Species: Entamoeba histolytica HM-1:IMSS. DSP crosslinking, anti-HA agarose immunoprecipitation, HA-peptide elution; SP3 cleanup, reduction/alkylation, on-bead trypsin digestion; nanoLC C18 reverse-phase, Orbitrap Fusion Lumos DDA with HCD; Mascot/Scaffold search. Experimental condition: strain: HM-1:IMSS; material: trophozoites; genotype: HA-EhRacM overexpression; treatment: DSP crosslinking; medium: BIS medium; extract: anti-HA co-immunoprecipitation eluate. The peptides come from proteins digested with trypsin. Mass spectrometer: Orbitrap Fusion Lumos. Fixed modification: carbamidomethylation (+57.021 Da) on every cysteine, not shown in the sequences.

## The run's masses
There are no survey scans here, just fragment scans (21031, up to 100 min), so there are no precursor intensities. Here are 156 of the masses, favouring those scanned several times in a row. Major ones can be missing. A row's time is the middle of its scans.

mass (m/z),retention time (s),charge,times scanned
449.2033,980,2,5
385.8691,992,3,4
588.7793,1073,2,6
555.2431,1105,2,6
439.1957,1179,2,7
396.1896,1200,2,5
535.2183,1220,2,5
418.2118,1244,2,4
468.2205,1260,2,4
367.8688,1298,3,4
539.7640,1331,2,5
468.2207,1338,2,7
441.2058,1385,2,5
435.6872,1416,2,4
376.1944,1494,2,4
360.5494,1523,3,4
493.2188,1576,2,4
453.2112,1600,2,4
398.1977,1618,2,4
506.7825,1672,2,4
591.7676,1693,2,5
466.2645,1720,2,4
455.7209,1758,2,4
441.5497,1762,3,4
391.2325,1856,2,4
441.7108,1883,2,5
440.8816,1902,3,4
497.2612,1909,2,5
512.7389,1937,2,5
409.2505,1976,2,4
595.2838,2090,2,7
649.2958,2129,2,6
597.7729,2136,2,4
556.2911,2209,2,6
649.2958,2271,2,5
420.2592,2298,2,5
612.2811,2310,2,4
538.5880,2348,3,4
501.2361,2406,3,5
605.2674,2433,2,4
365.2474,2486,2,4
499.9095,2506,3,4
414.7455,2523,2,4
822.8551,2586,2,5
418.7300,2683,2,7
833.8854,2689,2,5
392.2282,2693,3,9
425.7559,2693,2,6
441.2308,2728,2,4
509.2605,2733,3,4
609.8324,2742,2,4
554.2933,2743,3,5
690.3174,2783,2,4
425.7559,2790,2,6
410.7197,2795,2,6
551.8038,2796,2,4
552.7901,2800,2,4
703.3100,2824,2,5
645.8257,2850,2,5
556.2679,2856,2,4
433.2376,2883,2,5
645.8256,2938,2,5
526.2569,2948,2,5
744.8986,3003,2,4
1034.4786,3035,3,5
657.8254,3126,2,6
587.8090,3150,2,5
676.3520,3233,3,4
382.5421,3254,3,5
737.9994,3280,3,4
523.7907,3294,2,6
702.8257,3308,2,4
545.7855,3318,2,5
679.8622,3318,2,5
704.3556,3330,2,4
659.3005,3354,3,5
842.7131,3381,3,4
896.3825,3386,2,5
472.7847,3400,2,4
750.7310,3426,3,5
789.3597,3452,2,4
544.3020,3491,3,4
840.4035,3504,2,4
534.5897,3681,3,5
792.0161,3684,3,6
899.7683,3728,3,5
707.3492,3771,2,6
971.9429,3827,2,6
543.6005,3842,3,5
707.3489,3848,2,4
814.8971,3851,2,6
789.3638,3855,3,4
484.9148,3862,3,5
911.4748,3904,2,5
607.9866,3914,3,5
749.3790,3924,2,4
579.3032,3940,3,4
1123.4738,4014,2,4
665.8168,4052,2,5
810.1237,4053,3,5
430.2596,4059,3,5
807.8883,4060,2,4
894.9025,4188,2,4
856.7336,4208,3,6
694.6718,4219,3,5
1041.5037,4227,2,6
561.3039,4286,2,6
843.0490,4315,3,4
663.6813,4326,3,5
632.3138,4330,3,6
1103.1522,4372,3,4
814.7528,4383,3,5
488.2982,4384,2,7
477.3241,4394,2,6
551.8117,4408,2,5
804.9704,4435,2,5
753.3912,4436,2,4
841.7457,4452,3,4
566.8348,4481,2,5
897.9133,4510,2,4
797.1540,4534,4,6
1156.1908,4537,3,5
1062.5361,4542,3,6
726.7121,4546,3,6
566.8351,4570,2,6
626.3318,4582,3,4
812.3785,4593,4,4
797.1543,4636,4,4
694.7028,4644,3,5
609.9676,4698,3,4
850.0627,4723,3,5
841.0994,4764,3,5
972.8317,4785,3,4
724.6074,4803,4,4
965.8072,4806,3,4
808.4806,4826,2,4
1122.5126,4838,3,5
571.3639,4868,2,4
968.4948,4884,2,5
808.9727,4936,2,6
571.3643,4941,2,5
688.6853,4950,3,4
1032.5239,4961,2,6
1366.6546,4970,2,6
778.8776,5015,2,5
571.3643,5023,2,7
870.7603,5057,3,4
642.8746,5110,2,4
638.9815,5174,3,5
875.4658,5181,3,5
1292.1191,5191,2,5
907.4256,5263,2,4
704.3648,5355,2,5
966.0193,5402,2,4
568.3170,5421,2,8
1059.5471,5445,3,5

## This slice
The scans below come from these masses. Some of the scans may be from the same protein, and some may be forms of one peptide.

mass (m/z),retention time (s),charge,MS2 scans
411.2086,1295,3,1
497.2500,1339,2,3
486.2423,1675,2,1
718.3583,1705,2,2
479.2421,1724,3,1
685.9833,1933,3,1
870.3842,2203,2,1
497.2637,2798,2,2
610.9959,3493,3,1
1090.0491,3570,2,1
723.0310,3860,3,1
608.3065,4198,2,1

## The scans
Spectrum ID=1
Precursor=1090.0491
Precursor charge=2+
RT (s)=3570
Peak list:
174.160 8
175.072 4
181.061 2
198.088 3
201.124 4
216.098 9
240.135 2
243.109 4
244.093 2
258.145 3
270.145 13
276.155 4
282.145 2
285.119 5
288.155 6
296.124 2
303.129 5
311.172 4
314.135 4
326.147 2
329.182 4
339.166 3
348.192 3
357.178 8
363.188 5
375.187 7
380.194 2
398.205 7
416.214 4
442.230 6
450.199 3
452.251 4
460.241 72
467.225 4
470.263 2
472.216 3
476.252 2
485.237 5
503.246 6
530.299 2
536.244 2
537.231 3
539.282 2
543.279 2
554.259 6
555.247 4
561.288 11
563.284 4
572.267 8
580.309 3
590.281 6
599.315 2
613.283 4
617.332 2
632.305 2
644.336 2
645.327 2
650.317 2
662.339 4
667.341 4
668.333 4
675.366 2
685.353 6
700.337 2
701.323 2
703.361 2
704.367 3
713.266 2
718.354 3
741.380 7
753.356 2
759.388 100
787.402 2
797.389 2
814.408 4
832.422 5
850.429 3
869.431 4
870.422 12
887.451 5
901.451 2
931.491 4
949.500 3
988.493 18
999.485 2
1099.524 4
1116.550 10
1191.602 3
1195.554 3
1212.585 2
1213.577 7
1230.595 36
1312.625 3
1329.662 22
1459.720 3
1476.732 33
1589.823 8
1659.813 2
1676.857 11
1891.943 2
Fragment ions:
276.155 y2
363.188 y3
460.241 y4
561.288 y5
662.339 y6
759.388 y7
887.451 y8
988.493 y9
1116.550 y10
1230.595 y11
1329.662 y12
1476.732 y13
1589.823 y14
1676.857 y15
1891.943 y17
175.072 b2
288.155 b3
375.187 b4
503.246 b5
590.281 b6
703.361 b7
850.429 b8
949.500 b9
1191.602 b11
258.145 y2-H2O
442.230 y4-H2O
543.279 y5-H2O
741.380 y7-H2O
869.431 y8-H2O
870.422 y8-NH3
1099.524 y10-NH3
1212.585 y11-H2O
1213.577 y11-NH3
1459.720 y13-NH3
1659.813 y15-NH3
270.145 b3-H2O
357.178 b4-H2O
485.237 b5-H2O
572.267 b6-H2O
685.353 b7-H2O
832.422 b8-H2O
931.491 b9-H2O
675.366 a7
198.088 int(SQ-H2O)
201.124 int(SL)
216.098 int(SQ)
243.109 int(NQ)
285.119 int(SQS-H2O)
296.124 int(PSE-H2O)
303.129 int(SQS)
311.172 int(LSQ-H2O)
314.135 int(PSE)
329.182 int(LSQ)
348.192 int(SLF)
416.214 int(SLSQ)
472.216 int(NQTQ)
476.252 int(QSLF)
613.283 int(PTTPSE)
Peptide matches:
* SSLSQSLFVNQTQPTTPSEK (0.99)

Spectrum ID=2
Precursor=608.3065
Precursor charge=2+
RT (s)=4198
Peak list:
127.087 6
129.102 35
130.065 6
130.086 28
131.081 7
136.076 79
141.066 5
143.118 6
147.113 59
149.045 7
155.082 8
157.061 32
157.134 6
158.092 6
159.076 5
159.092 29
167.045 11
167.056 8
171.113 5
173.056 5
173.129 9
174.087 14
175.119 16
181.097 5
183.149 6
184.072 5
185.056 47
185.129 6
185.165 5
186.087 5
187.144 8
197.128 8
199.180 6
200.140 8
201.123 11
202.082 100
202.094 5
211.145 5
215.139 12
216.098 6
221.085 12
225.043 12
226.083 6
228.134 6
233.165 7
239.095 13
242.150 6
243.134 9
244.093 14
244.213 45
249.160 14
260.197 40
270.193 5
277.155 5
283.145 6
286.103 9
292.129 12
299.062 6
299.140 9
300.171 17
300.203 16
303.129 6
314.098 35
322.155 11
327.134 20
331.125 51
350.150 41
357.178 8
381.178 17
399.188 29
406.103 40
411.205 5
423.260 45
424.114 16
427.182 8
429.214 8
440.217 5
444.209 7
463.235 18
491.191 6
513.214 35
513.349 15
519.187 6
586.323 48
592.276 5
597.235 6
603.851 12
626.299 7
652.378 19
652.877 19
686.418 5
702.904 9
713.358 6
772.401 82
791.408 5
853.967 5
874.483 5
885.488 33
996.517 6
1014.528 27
Fragment ions:
147.113 y1
260.197 y2
423.260 y3
586.323 y4
772.401 y5
885.488 y6
1014.528 y7
202.082 b2
331.125 b3
444.209 b4
129.102 y1-H2O
130.086 y1-NH3
996.517 y7-H2O
184.072 b2-H2O
185.056 b2-NH3
314.098 b3-NH3
427.182 b4-NH3
174.087 a2
303.129 a3
215.139 int(EL-CO)
216.098 int(NE-CO)
226.083 int(NE-H2O)
243.134 int(EL)
244.093 int(NE)
249.160 int(YI-CO)
277.155 int(YI)
299.140 int(YY-CO)
300.171 int(LW)
322.155 int(WY-CO)
327.134 int(YY)
350.150 int(WY)
357.178 int(NEL)
411.205 int(ELW-H2O)
429.214 int(ELW)
440.217 int(YYI)
463.235 int(LWY)
513.214 int(WYY)
592.276 int(ELWY)
626.299 int(LWYY)
136.076 imm(Y)
159.092 imm(W)
Peptide matches:
* SNELWYYIK (0.99)

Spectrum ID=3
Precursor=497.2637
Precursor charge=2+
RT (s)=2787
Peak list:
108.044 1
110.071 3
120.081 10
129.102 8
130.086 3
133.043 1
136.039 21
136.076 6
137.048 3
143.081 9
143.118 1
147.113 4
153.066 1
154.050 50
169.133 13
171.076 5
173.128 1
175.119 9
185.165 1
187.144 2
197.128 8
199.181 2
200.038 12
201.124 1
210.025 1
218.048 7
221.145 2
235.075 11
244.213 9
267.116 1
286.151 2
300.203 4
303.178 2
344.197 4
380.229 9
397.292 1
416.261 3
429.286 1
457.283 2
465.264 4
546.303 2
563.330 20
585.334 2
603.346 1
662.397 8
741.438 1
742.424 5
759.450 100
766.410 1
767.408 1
Fragment ions:
175.119 y1
303.178 y2
416.261 y3
563.330 y4
662.397 y5
759.450 y6
380.229 y6(2+)
235.075 b2
286.151 y2-NH3
546.303 y4-NH3
742.424 y6-NH3
171.076 b2-CH4SO
465.264 precursor-CH4SO(2+)
169.133 int(PV-CO)
197.128 int(PV)
344.197 int(PVF)
457.283 int(PVFL)
120.081 imm(F)
Peptide matches:
* SM[+15.9949]PVFLQR (0.99)

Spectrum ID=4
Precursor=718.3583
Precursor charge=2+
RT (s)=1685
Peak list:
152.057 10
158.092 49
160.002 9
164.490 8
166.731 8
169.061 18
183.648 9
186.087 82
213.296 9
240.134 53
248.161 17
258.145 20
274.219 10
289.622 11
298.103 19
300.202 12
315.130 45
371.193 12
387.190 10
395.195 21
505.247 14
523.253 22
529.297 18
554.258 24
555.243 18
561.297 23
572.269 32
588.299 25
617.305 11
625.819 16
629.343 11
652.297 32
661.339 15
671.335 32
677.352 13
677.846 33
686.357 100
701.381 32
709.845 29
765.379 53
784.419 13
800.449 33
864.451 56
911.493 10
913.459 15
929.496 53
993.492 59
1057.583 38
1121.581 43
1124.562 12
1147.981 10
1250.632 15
Fragment ions:
248.161 y2
395.195 y3
523.253 y4
652.297 y5
765.379 y6
864.451 y7
993.492 y8
1121.581 y9
561.297 y9(2+)
1250.632 y10
625.819 y10(2+)
661.339 y11(2+)
186.087 b2
315.130 b3
572.269 b5
671.335 b6
784.419 b7
913.459 b8
505.247 y4-H2O
588.299 y5-CH4SO
701.381 y6-CH4SO
800.449 y7-CH4SO
929.496 y8-CH4SO
1057.583 y9-CH4SO
529.297 y9-CH4SO(2+)
617.305 y10-NH3(2+)
169.061 b2-NH3
298.103 b3-NH3
554.258 b5-H2O
555.243 b5-NH3
1124.562 b10-CH4SO
158.092 a2
686.357 precursor-CH4SO(2+)
709.845 precursor-NH3(2+)
240.134 int(EK-H2O)
258.145 int(EK)
371.193 int(IEQ)
387.190 int(EKE)
Peptide matches:
* NAEKEVIEQM[+15.9949]TK (0.99)

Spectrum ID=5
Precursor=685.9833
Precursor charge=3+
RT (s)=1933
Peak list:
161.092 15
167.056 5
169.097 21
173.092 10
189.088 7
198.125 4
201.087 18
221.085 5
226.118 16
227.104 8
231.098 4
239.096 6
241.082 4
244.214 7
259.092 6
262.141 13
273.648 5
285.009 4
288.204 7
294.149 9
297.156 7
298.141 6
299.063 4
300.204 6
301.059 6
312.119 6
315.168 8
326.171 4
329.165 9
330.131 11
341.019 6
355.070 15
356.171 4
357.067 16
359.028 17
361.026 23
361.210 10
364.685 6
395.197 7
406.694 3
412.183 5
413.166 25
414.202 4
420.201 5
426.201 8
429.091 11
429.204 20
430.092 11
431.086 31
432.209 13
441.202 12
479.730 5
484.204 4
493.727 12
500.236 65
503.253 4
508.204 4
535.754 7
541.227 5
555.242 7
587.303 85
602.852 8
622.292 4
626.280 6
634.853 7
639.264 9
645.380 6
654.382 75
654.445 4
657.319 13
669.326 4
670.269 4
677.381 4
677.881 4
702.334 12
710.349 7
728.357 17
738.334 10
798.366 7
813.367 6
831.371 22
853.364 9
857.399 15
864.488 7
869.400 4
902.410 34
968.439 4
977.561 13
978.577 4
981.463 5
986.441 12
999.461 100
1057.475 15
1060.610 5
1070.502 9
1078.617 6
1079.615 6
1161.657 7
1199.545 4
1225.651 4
Fragment ions:
262.141 y2
361.210 y3
587.303 y5
702.334 y6
831.371 y7
902.410 y8
999.461 y9
500.236 y9(2+)
1070.502 y10
535.754 y10(2+)
1199.545 y11
189.088 b2
432.209 b4
657.319 b6
329.165 b6(2+)
728.357 b7
364.685 b7(2+)
857.399 b8
429.204 b8(2+)
986.441 b9
493.727 b9(2+)
1057.475 b10
813.367 y7-H2O
981.463 y9-H2O
414.202 b4-H2O
710.349 b7-H2O
356.171 b7-NH3(2+)
420.201 b8-H2O(2+)
968.439 b9-H2O
161.092 a2
169.097 int(AP)
173.092 int(AE-CO)
198.125 int(PQ-CO)
201.087 int(AE)
226.118 int(PQ)
227.104 int(PE)
231.098 int(EE-CO)
241.082 int(EE-H2O)
259.092 int(EE)
297.156 int(PQA)
298.141 int(EAP)
312.119 int(AEE-H2O)
326.171 int(PEV)
330.131 int(AEE)
412.183 int(DPQA)
413.166 int(PAED)
426.201 int(PQAE)
555.242 int(PQAEE)
626.280 int(PQAEEA)
639.264 int(PAEDPE)
Peptide matches:
* TSKDPQAEEAPAEDPEVDK (0.99)

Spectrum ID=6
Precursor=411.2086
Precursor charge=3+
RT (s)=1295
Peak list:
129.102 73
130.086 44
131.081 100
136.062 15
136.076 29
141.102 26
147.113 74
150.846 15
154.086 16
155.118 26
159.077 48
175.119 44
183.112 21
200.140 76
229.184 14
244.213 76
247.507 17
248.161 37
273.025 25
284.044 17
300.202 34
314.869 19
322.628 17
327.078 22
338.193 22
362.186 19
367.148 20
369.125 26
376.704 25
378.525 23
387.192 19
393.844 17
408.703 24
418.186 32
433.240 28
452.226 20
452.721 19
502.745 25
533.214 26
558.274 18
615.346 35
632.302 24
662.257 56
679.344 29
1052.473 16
Fragment ions:
147.113 y1
248.161 y2
433.240 y4
679.344 y6
408.703 y7(2+)
452.226 y8(2+)
502.745 y9(2+)
129.102 y1-H2O
130.086 y1-NH3
615.346 y6-CH4SO
376.704 y7-CH4SO(2+)
200.140 a2
Peptide matches:
* NLTSHM[+15.9949]VNATK (0.99)

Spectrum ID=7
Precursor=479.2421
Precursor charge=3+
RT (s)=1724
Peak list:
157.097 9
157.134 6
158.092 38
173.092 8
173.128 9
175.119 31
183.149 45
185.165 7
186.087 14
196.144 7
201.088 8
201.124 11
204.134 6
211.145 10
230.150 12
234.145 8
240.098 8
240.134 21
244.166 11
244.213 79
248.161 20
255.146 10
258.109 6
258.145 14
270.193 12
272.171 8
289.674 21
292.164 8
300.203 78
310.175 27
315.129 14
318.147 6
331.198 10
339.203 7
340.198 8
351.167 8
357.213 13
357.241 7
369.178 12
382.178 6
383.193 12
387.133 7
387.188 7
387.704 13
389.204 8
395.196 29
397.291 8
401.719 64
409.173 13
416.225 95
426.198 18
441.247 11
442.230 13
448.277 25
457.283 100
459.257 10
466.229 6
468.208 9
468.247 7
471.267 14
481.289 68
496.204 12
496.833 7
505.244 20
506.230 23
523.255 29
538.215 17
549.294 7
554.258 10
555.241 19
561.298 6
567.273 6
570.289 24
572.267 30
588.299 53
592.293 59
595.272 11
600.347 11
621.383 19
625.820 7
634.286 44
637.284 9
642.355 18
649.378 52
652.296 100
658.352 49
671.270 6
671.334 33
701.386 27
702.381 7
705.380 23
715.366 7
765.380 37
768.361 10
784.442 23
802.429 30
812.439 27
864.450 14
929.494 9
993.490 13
Same neutral mass as scan 4, at another charge. The peaks in common include scan 4's y3, y4, y5, y6, y7, y8, y9(2+) and y10(2+).
Fragment ions:
248.161 y2
395.196 y3
523.255 y4
652.296 y5
765.380 y6
383.193 y6(2+)
864.450 y7
993.490 y8
561.298 y9(2+)
625.820 y10(2+)
186.087 b2
315.129 b3
572.267 b5
671.334 b6
230.150 y2-H2O
331.198 y3-CH4SO
459.257 y4-CH4SO
505.244 y4-H2O
506.230 y4-NH3
588.299 y5-CH4SO
634.286 y5-H2O
701.386 y6-CH4SO
929.494 y8-CH4SO
426.198 b4-NH3
554.258 b5-H2O
555.241 b5-NH3
158.092 a2
339.203 int(KEV-H2O)
357.213 int(KEV)
369.178 int(EKE-H2O)
387.188 int(EKE)
Peptide matches:
* NAEKEVIEQM[+15.9949]TK (0.99)

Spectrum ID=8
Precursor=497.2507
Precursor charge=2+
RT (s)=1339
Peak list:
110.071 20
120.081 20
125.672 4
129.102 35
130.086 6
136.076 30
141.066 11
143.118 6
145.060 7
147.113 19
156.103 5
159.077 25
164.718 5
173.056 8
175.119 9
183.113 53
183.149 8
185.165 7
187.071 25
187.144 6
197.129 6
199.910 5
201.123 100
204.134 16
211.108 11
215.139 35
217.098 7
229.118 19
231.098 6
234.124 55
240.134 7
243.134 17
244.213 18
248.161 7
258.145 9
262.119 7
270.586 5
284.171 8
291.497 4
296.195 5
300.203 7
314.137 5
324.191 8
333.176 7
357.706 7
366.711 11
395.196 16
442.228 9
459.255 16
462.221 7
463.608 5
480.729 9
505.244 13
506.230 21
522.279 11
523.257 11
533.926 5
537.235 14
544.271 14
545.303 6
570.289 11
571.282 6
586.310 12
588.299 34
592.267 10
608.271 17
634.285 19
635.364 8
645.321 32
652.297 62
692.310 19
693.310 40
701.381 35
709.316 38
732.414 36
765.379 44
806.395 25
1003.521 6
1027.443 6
Compared with scan 4, the neutral mass is about 442.22 Da lighter. The peaks in common include scan 4's y2, y3, y4, y5 and y6. Shifted by that mass: that scan's b6 to 229.118 (b2 here).
Fragment ions:
147.113 y1
248.161 y2
395.196 y3
523.257 y4
652.297 y5
765.379 y6
229.118 b2
129.102 y1-H2O
130.086 y1-NH3
459.255 y4-CH4SO
505.244 y4-H2O
506.230 y4-NH3
588.299 y5-CH4SO
634.285 y5-H2O
701.381 y6-CH4SO
211.108 b2-H2O
324.191 b3-H2O
201.123 a2
Peptide matches:
* EVIEQM[+15.9949]TK (0.99)

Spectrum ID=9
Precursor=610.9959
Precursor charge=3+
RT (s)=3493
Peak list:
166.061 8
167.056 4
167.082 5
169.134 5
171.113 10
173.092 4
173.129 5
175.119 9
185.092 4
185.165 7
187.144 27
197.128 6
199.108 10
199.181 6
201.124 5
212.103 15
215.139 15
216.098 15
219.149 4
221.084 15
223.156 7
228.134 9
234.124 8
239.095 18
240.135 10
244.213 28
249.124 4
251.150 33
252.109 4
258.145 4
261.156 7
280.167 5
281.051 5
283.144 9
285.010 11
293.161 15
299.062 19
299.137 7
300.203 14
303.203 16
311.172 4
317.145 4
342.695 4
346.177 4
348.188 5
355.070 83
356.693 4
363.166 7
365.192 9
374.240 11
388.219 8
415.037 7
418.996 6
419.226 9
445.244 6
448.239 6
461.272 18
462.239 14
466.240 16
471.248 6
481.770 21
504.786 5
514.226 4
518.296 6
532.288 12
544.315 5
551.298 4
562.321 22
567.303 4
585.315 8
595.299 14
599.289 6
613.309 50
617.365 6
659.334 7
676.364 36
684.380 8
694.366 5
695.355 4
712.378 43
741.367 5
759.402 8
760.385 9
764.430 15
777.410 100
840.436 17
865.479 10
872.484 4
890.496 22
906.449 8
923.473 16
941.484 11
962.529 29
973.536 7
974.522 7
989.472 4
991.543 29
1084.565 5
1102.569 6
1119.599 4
Fragment ions:
303.203 y3
374.240 y4
461.272 y5
562.321 y6
676.364 y7
777.410 y8
890.496 y9
991.543 y10
1119.599 y11
251.150 b2
365.192 b3
466.240 b4
613.309 b5
712.378 b6
356.693 b6(2+)
840.436 b7
941.484 b8
471.248 b8(2+)
544.315 y6-H2O
659.334 y7-NH3
759.402 y8-H2O
760.385 y8-NH3
872.484 y9-H2O
973.536 y10-H2O
974.522 y10-NH3
1102.569 y11-NH3
551.298 y11-H2O(2+)
595.299 b5-H2O
694.366 b6-H2O
695.355 b6-NH3
923.473 b8-H2O
462.239 b8-H2O(2+)
223.156 a2
585.315 a5
684.380 a6
187.144 int(TL-CO)
197.128 int(TL-H2O)
215.139 int(TL)
216.098 int(NT)
228.134 int(VQ)
249.124 int(TF)
252.109 int(HN)
299.137 int(TNT-H2O)
317.145 int(TNT)
363.166 int(NTF)
Peptide matches:
* LHNTFVQTLTNTSAGVK (0.99)

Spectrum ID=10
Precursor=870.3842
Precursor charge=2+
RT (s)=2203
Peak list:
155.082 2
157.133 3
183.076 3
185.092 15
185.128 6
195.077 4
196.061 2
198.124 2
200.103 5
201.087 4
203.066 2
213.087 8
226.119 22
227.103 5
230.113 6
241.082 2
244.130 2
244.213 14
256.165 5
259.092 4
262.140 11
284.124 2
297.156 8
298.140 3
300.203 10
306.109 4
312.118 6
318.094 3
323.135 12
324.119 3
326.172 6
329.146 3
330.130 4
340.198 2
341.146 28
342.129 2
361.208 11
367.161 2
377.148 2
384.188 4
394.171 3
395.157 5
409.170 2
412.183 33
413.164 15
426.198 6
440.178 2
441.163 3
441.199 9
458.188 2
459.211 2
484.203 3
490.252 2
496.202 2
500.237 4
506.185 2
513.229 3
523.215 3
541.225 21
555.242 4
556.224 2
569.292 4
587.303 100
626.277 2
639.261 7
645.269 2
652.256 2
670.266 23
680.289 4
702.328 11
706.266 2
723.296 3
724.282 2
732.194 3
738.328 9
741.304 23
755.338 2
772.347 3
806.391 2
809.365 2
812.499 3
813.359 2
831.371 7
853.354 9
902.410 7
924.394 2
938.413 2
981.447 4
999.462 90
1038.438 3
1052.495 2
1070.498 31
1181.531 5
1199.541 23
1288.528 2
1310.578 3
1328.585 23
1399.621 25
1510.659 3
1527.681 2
Relative to scan 5, this peptide measures about 316.17 Da lighter. Recurring here: that scan's y5, y6, y7, y8, y9, y9(2+), y10 and y11. Moved by the same mass: scan 5's b6 to 341.146 (b3 here), b7 to 412.183 (b4 here), b8 to 541.225 (b5 here), b9 to 670.266 (b6 here), b10 to 741.304 (b7 here).
Fragment ions:
262.140 y2
361.208 y3
490.252 y4
587.303 y5
702.328 y6
831.371 y7
902.410 y8
999.462 y9
500.237 y9(2+)
1070.498 y10
1199.541 y11
1328.585 y12
1399.621 y13
1527.681 y14
213.087 b2
341.146 b3
412.183 b4
541.225 b5
670.266 b6
741.304 b7
1038.438 b10
244.130 y2-H2O
569.292 y5-H2O
813.359 y7-H2O
981.447 y9-H2O
1052.495 y10-H2O
1181.531 y11-H2O
1310.578 y12-H2O
1510.659 y14-NH3
755.338 y14-H2O(2+)
195.077 b2-H2O
323.135 b3-H2O
324.119 b3-NH3
394.171 b4-H2O
395.157 b4-NH3
523.215 b5-H2O
652.256 b6-H2O
723.296 b7-H2O
724.282 b7-NH3
185.092 a2
384.188 a4
513.229 a5
183.076 int(AE-H2O)
198.124 int(PQ-CO)
200.103 int(QA)
201.087 int(AE)
226.119 int(PQ)
227.103 int(PE)
241.082 int(EE-H2O)
259.092 int(EE)
297.156 int(PQA)
298.140 int(EAP)
312.118 int(AEE-H2O)
326.172 int(PEV)
329.146 int(QAE)
330.130 int(AEE)
342.129 int(EDP)
413.164 int(PAED)
426.198 int(PQAE)
441.199 int(DPEV)
458.188 int(QAEE)
555.242 int(PQAEE)
626.277 int(PQAEEA)
639.261 int(PAEDPE)
Peptide matches:
* DPQAEEAPAEDPEVDK (0.99)

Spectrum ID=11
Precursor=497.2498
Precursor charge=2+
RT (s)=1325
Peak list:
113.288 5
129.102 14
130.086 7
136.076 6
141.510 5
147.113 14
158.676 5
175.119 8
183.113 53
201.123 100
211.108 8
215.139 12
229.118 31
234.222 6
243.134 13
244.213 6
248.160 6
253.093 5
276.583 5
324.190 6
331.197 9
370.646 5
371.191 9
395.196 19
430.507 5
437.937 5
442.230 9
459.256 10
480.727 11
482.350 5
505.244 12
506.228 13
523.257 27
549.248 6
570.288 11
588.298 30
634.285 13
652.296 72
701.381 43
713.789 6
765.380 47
The same precursor as scan 8 and at about the same time. Shared peaks include that scan's b2, y1, y2, y3, y4, y5 and y6.
Fragment ions:
147.113 y1
248.160 y2
395.196 y3
523.257 y4
652.296 y5
765.380 y6
229.118 b2
129.102 y1-H2O
130.086 y1-NH3
331.197 y3-CH4SO
459.256 y4-CH4SO
505.244 y4-H2O
506.228 y4-NH3
588.298 y5-CH4SO
634.285 y5-H2O
701.381 y6-CH4SO
211.108 b2-H2O
324.190 b3-H2O
201.123 a2
215.139 int(IE-CO)
243.134 int(IE)
371.191 int(IEQ)
Peptide matches:
* EVIEQM[+15.9949]TK (0.99)

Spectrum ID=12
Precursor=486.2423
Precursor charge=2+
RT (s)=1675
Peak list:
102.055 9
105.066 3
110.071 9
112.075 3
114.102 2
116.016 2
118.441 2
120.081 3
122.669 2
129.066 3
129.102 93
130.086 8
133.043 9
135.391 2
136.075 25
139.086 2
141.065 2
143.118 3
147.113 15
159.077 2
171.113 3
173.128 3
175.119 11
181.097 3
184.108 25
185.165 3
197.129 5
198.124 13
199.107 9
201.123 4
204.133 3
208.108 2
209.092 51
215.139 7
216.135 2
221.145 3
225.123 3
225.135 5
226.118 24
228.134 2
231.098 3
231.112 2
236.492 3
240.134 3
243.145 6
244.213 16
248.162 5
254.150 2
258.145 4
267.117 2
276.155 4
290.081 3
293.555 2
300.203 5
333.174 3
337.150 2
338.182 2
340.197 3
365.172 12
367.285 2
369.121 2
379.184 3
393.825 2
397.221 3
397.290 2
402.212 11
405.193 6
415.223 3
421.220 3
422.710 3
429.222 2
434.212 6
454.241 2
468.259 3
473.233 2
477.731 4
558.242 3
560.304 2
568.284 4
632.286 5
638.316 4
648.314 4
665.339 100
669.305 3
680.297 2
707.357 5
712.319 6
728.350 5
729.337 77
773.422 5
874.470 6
Fragment ions:
175.119 y1
338.182 y2
632.286 y4
729.337 y5
365.172 y5(2+)
429.222 y6(2+)
243.145 b2
340.197 b3
421.220 y3-CH4SO
568.284 y4-CH4SO
665.339 y5-CH4SO
712.319 y5-NH3
333.174 y5-CH4SO(2+)
397.221 y6-CH4SO(2+)
225.135 b2-H2O
226.118 b2-NH3
454.241 precursor-CH4SO(2+)
477.731 precursor-NH3(2+)
120.081 imm(F)
136.075 imm(Y)
Peptide matches:
* NKPFM[+15.9949]YR (0.95)

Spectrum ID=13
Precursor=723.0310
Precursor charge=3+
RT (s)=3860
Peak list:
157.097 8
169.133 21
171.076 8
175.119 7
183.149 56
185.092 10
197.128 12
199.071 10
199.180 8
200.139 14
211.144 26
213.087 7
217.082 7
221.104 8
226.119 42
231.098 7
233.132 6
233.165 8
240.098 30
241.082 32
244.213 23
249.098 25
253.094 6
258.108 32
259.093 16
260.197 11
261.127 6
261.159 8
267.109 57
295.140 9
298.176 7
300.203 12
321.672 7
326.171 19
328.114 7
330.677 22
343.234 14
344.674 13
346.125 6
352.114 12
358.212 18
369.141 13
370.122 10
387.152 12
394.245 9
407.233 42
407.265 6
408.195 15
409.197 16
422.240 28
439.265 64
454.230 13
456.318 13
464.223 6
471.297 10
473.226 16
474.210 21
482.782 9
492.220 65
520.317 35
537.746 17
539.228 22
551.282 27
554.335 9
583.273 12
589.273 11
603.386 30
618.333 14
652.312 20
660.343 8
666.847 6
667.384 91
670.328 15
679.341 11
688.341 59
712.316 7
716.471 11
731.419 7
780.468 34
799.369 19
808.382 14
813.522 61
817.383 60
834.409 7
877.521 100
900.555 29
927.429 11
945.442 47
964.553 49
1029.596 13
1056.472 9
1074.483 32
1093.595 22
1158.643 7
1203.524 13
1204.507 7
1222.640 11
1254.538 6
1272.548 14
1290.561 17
Fragment ions:
260.197 y2
407.233 y3
520.317 y4
667.384 y5
780.468 y6
877.521 y7
439.265 y7(2+)
964.553 y8
482.782 y8(2+)
1093.595 y9
1222.640 y10
267.109 b2
492.220 b4
589.273 b5
295.140 b5(2+)
688.341 b6
344.674 b6(2+)
817.383 b7
409.197 b7(2+)
945.442 b8
473.226 b8(2+)
1074.483 b9
537.746 b9(2+)
1203.524 b10
1290.561 b11
343.234 y3-CH4SO
456.318 y4-CH4SO
603.386 y5-CH4SO
716.471 y6-CH4SO
813.522 y7-CH4SO
407.265 y7-CH4SO(2+)
900.555 y8-CH4SO
1029.596 y9-CH4SO
1158.643 y10-CH4SO
666.847 y11-H2O(2+)
249.098 b2-H2O
474.210 b4-H2O
670.328 b6-H2O
799.369 b7-H2O
927.429 b8-H2O
464.223 b8-H2O(2+)
1056.472 b9-H2O
1272.548 b11-H2O
660.343 a6
157.097 int(SP-CO)
169.133 int(PV-CO)
183.149 int(PI-CO)
185.092 int(SP)
197.128 int(PV)
199.071 int(ES-H2O)
211.144 int(PI)
217.082 int(ES)
226.119 int(PQ)
231.098 int(EE-CO)
233.132 int(IM[+15.9949]-CO)
233.165 int(IF-CO)
240.098 int(EQ-H2O)
241.082 int(EE-H2O)
258.108 int(EQ)
259.093 int(EE)
261.127 int(IM[+15.9949])
261.159 int(IF)
298.176 int(SPI)
326.171 int(PVE)
328.114 int(EES-H2O)
346.125 int(EES)
358.212 int(PIF)
369.141 int(EQE-H2O)
387.152 int(EQE)
408.195 int(FIM[+15.9949])
422.240 int(PQPV)
454.230 int(QPVE)
471.297 int(PIFI)
551.282 int(PQPVE)
583.273 int(PVEQE)
618.333 int(PIFIM[+15.9949])
679.341 int(PQPVEQ)
712.316 int(PVEQEE)
731.419 int(PIFIM[+15.9949]I)
Peptide matches:
* EHPQPVEQEESPIFIM[+15.9949]IK (0.99)

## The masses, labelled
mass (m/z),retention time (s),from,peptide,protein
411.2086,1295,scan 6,NLTSHM[+15.9949]VNATK,Uncharacterized protein (C4M4T0)
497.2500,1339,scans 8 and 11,EVIEQM[+15.9949]TK,Uncharacterized protein (C4M4T0)
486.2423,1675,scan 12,NKPFM[+15.9949]YR,Transmembrane protein (C4M705)
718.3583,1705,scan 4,NAEKEVIEQM[+15.9949]TK,Uncharacterized protein (C4M4T0)
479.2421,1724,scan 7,NAEKEVIEQM[+15.9949]TK,Uncharacterized protein (C4M4T0)
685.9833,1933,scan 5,TSKDPQAEEAPAEDPEVDK,Transmembrane protein (C4M705)
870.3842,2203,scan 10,DPQAEEAPAEDPEVDK,Transmembrane protein (C4M705)
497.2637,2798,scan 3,SM[+15.9949]PVFLQR,Transmembrane protein (C4M705)
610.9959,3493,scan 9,LHNTFVQTLTNTSAGVK,Uncharacterized protein (C4M4T0)
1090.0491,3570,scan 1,SSLSQSLFVNQTQPTTPSEK,Uncharacterized protein (C4M4T0)
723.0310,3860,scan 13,EHPQPVEQEESPIFIM[+15.9949]IK,Transmembrane protein (C4M705)
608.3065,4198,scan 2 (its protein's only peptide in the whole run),SNELWYYIK,Uncharacterized protein (C4M4P0) (rests on one peptide)

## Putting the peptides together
- Scans 1, 4, 6, 7, 8, 9 and 11: 5 peptides of Uncharacterized protein (EHI_095180, C4M4T0). These scans cover residues 99-127, 178-188 and 221-240 of its 306 residues.
- Scans 3, 5, 10, 12 and 13: 5 peptides of Transmembrane protein (EHI_057700, C4M705). These scans cover residues 168-186, 224-249 and 311-317 of its 399 residues.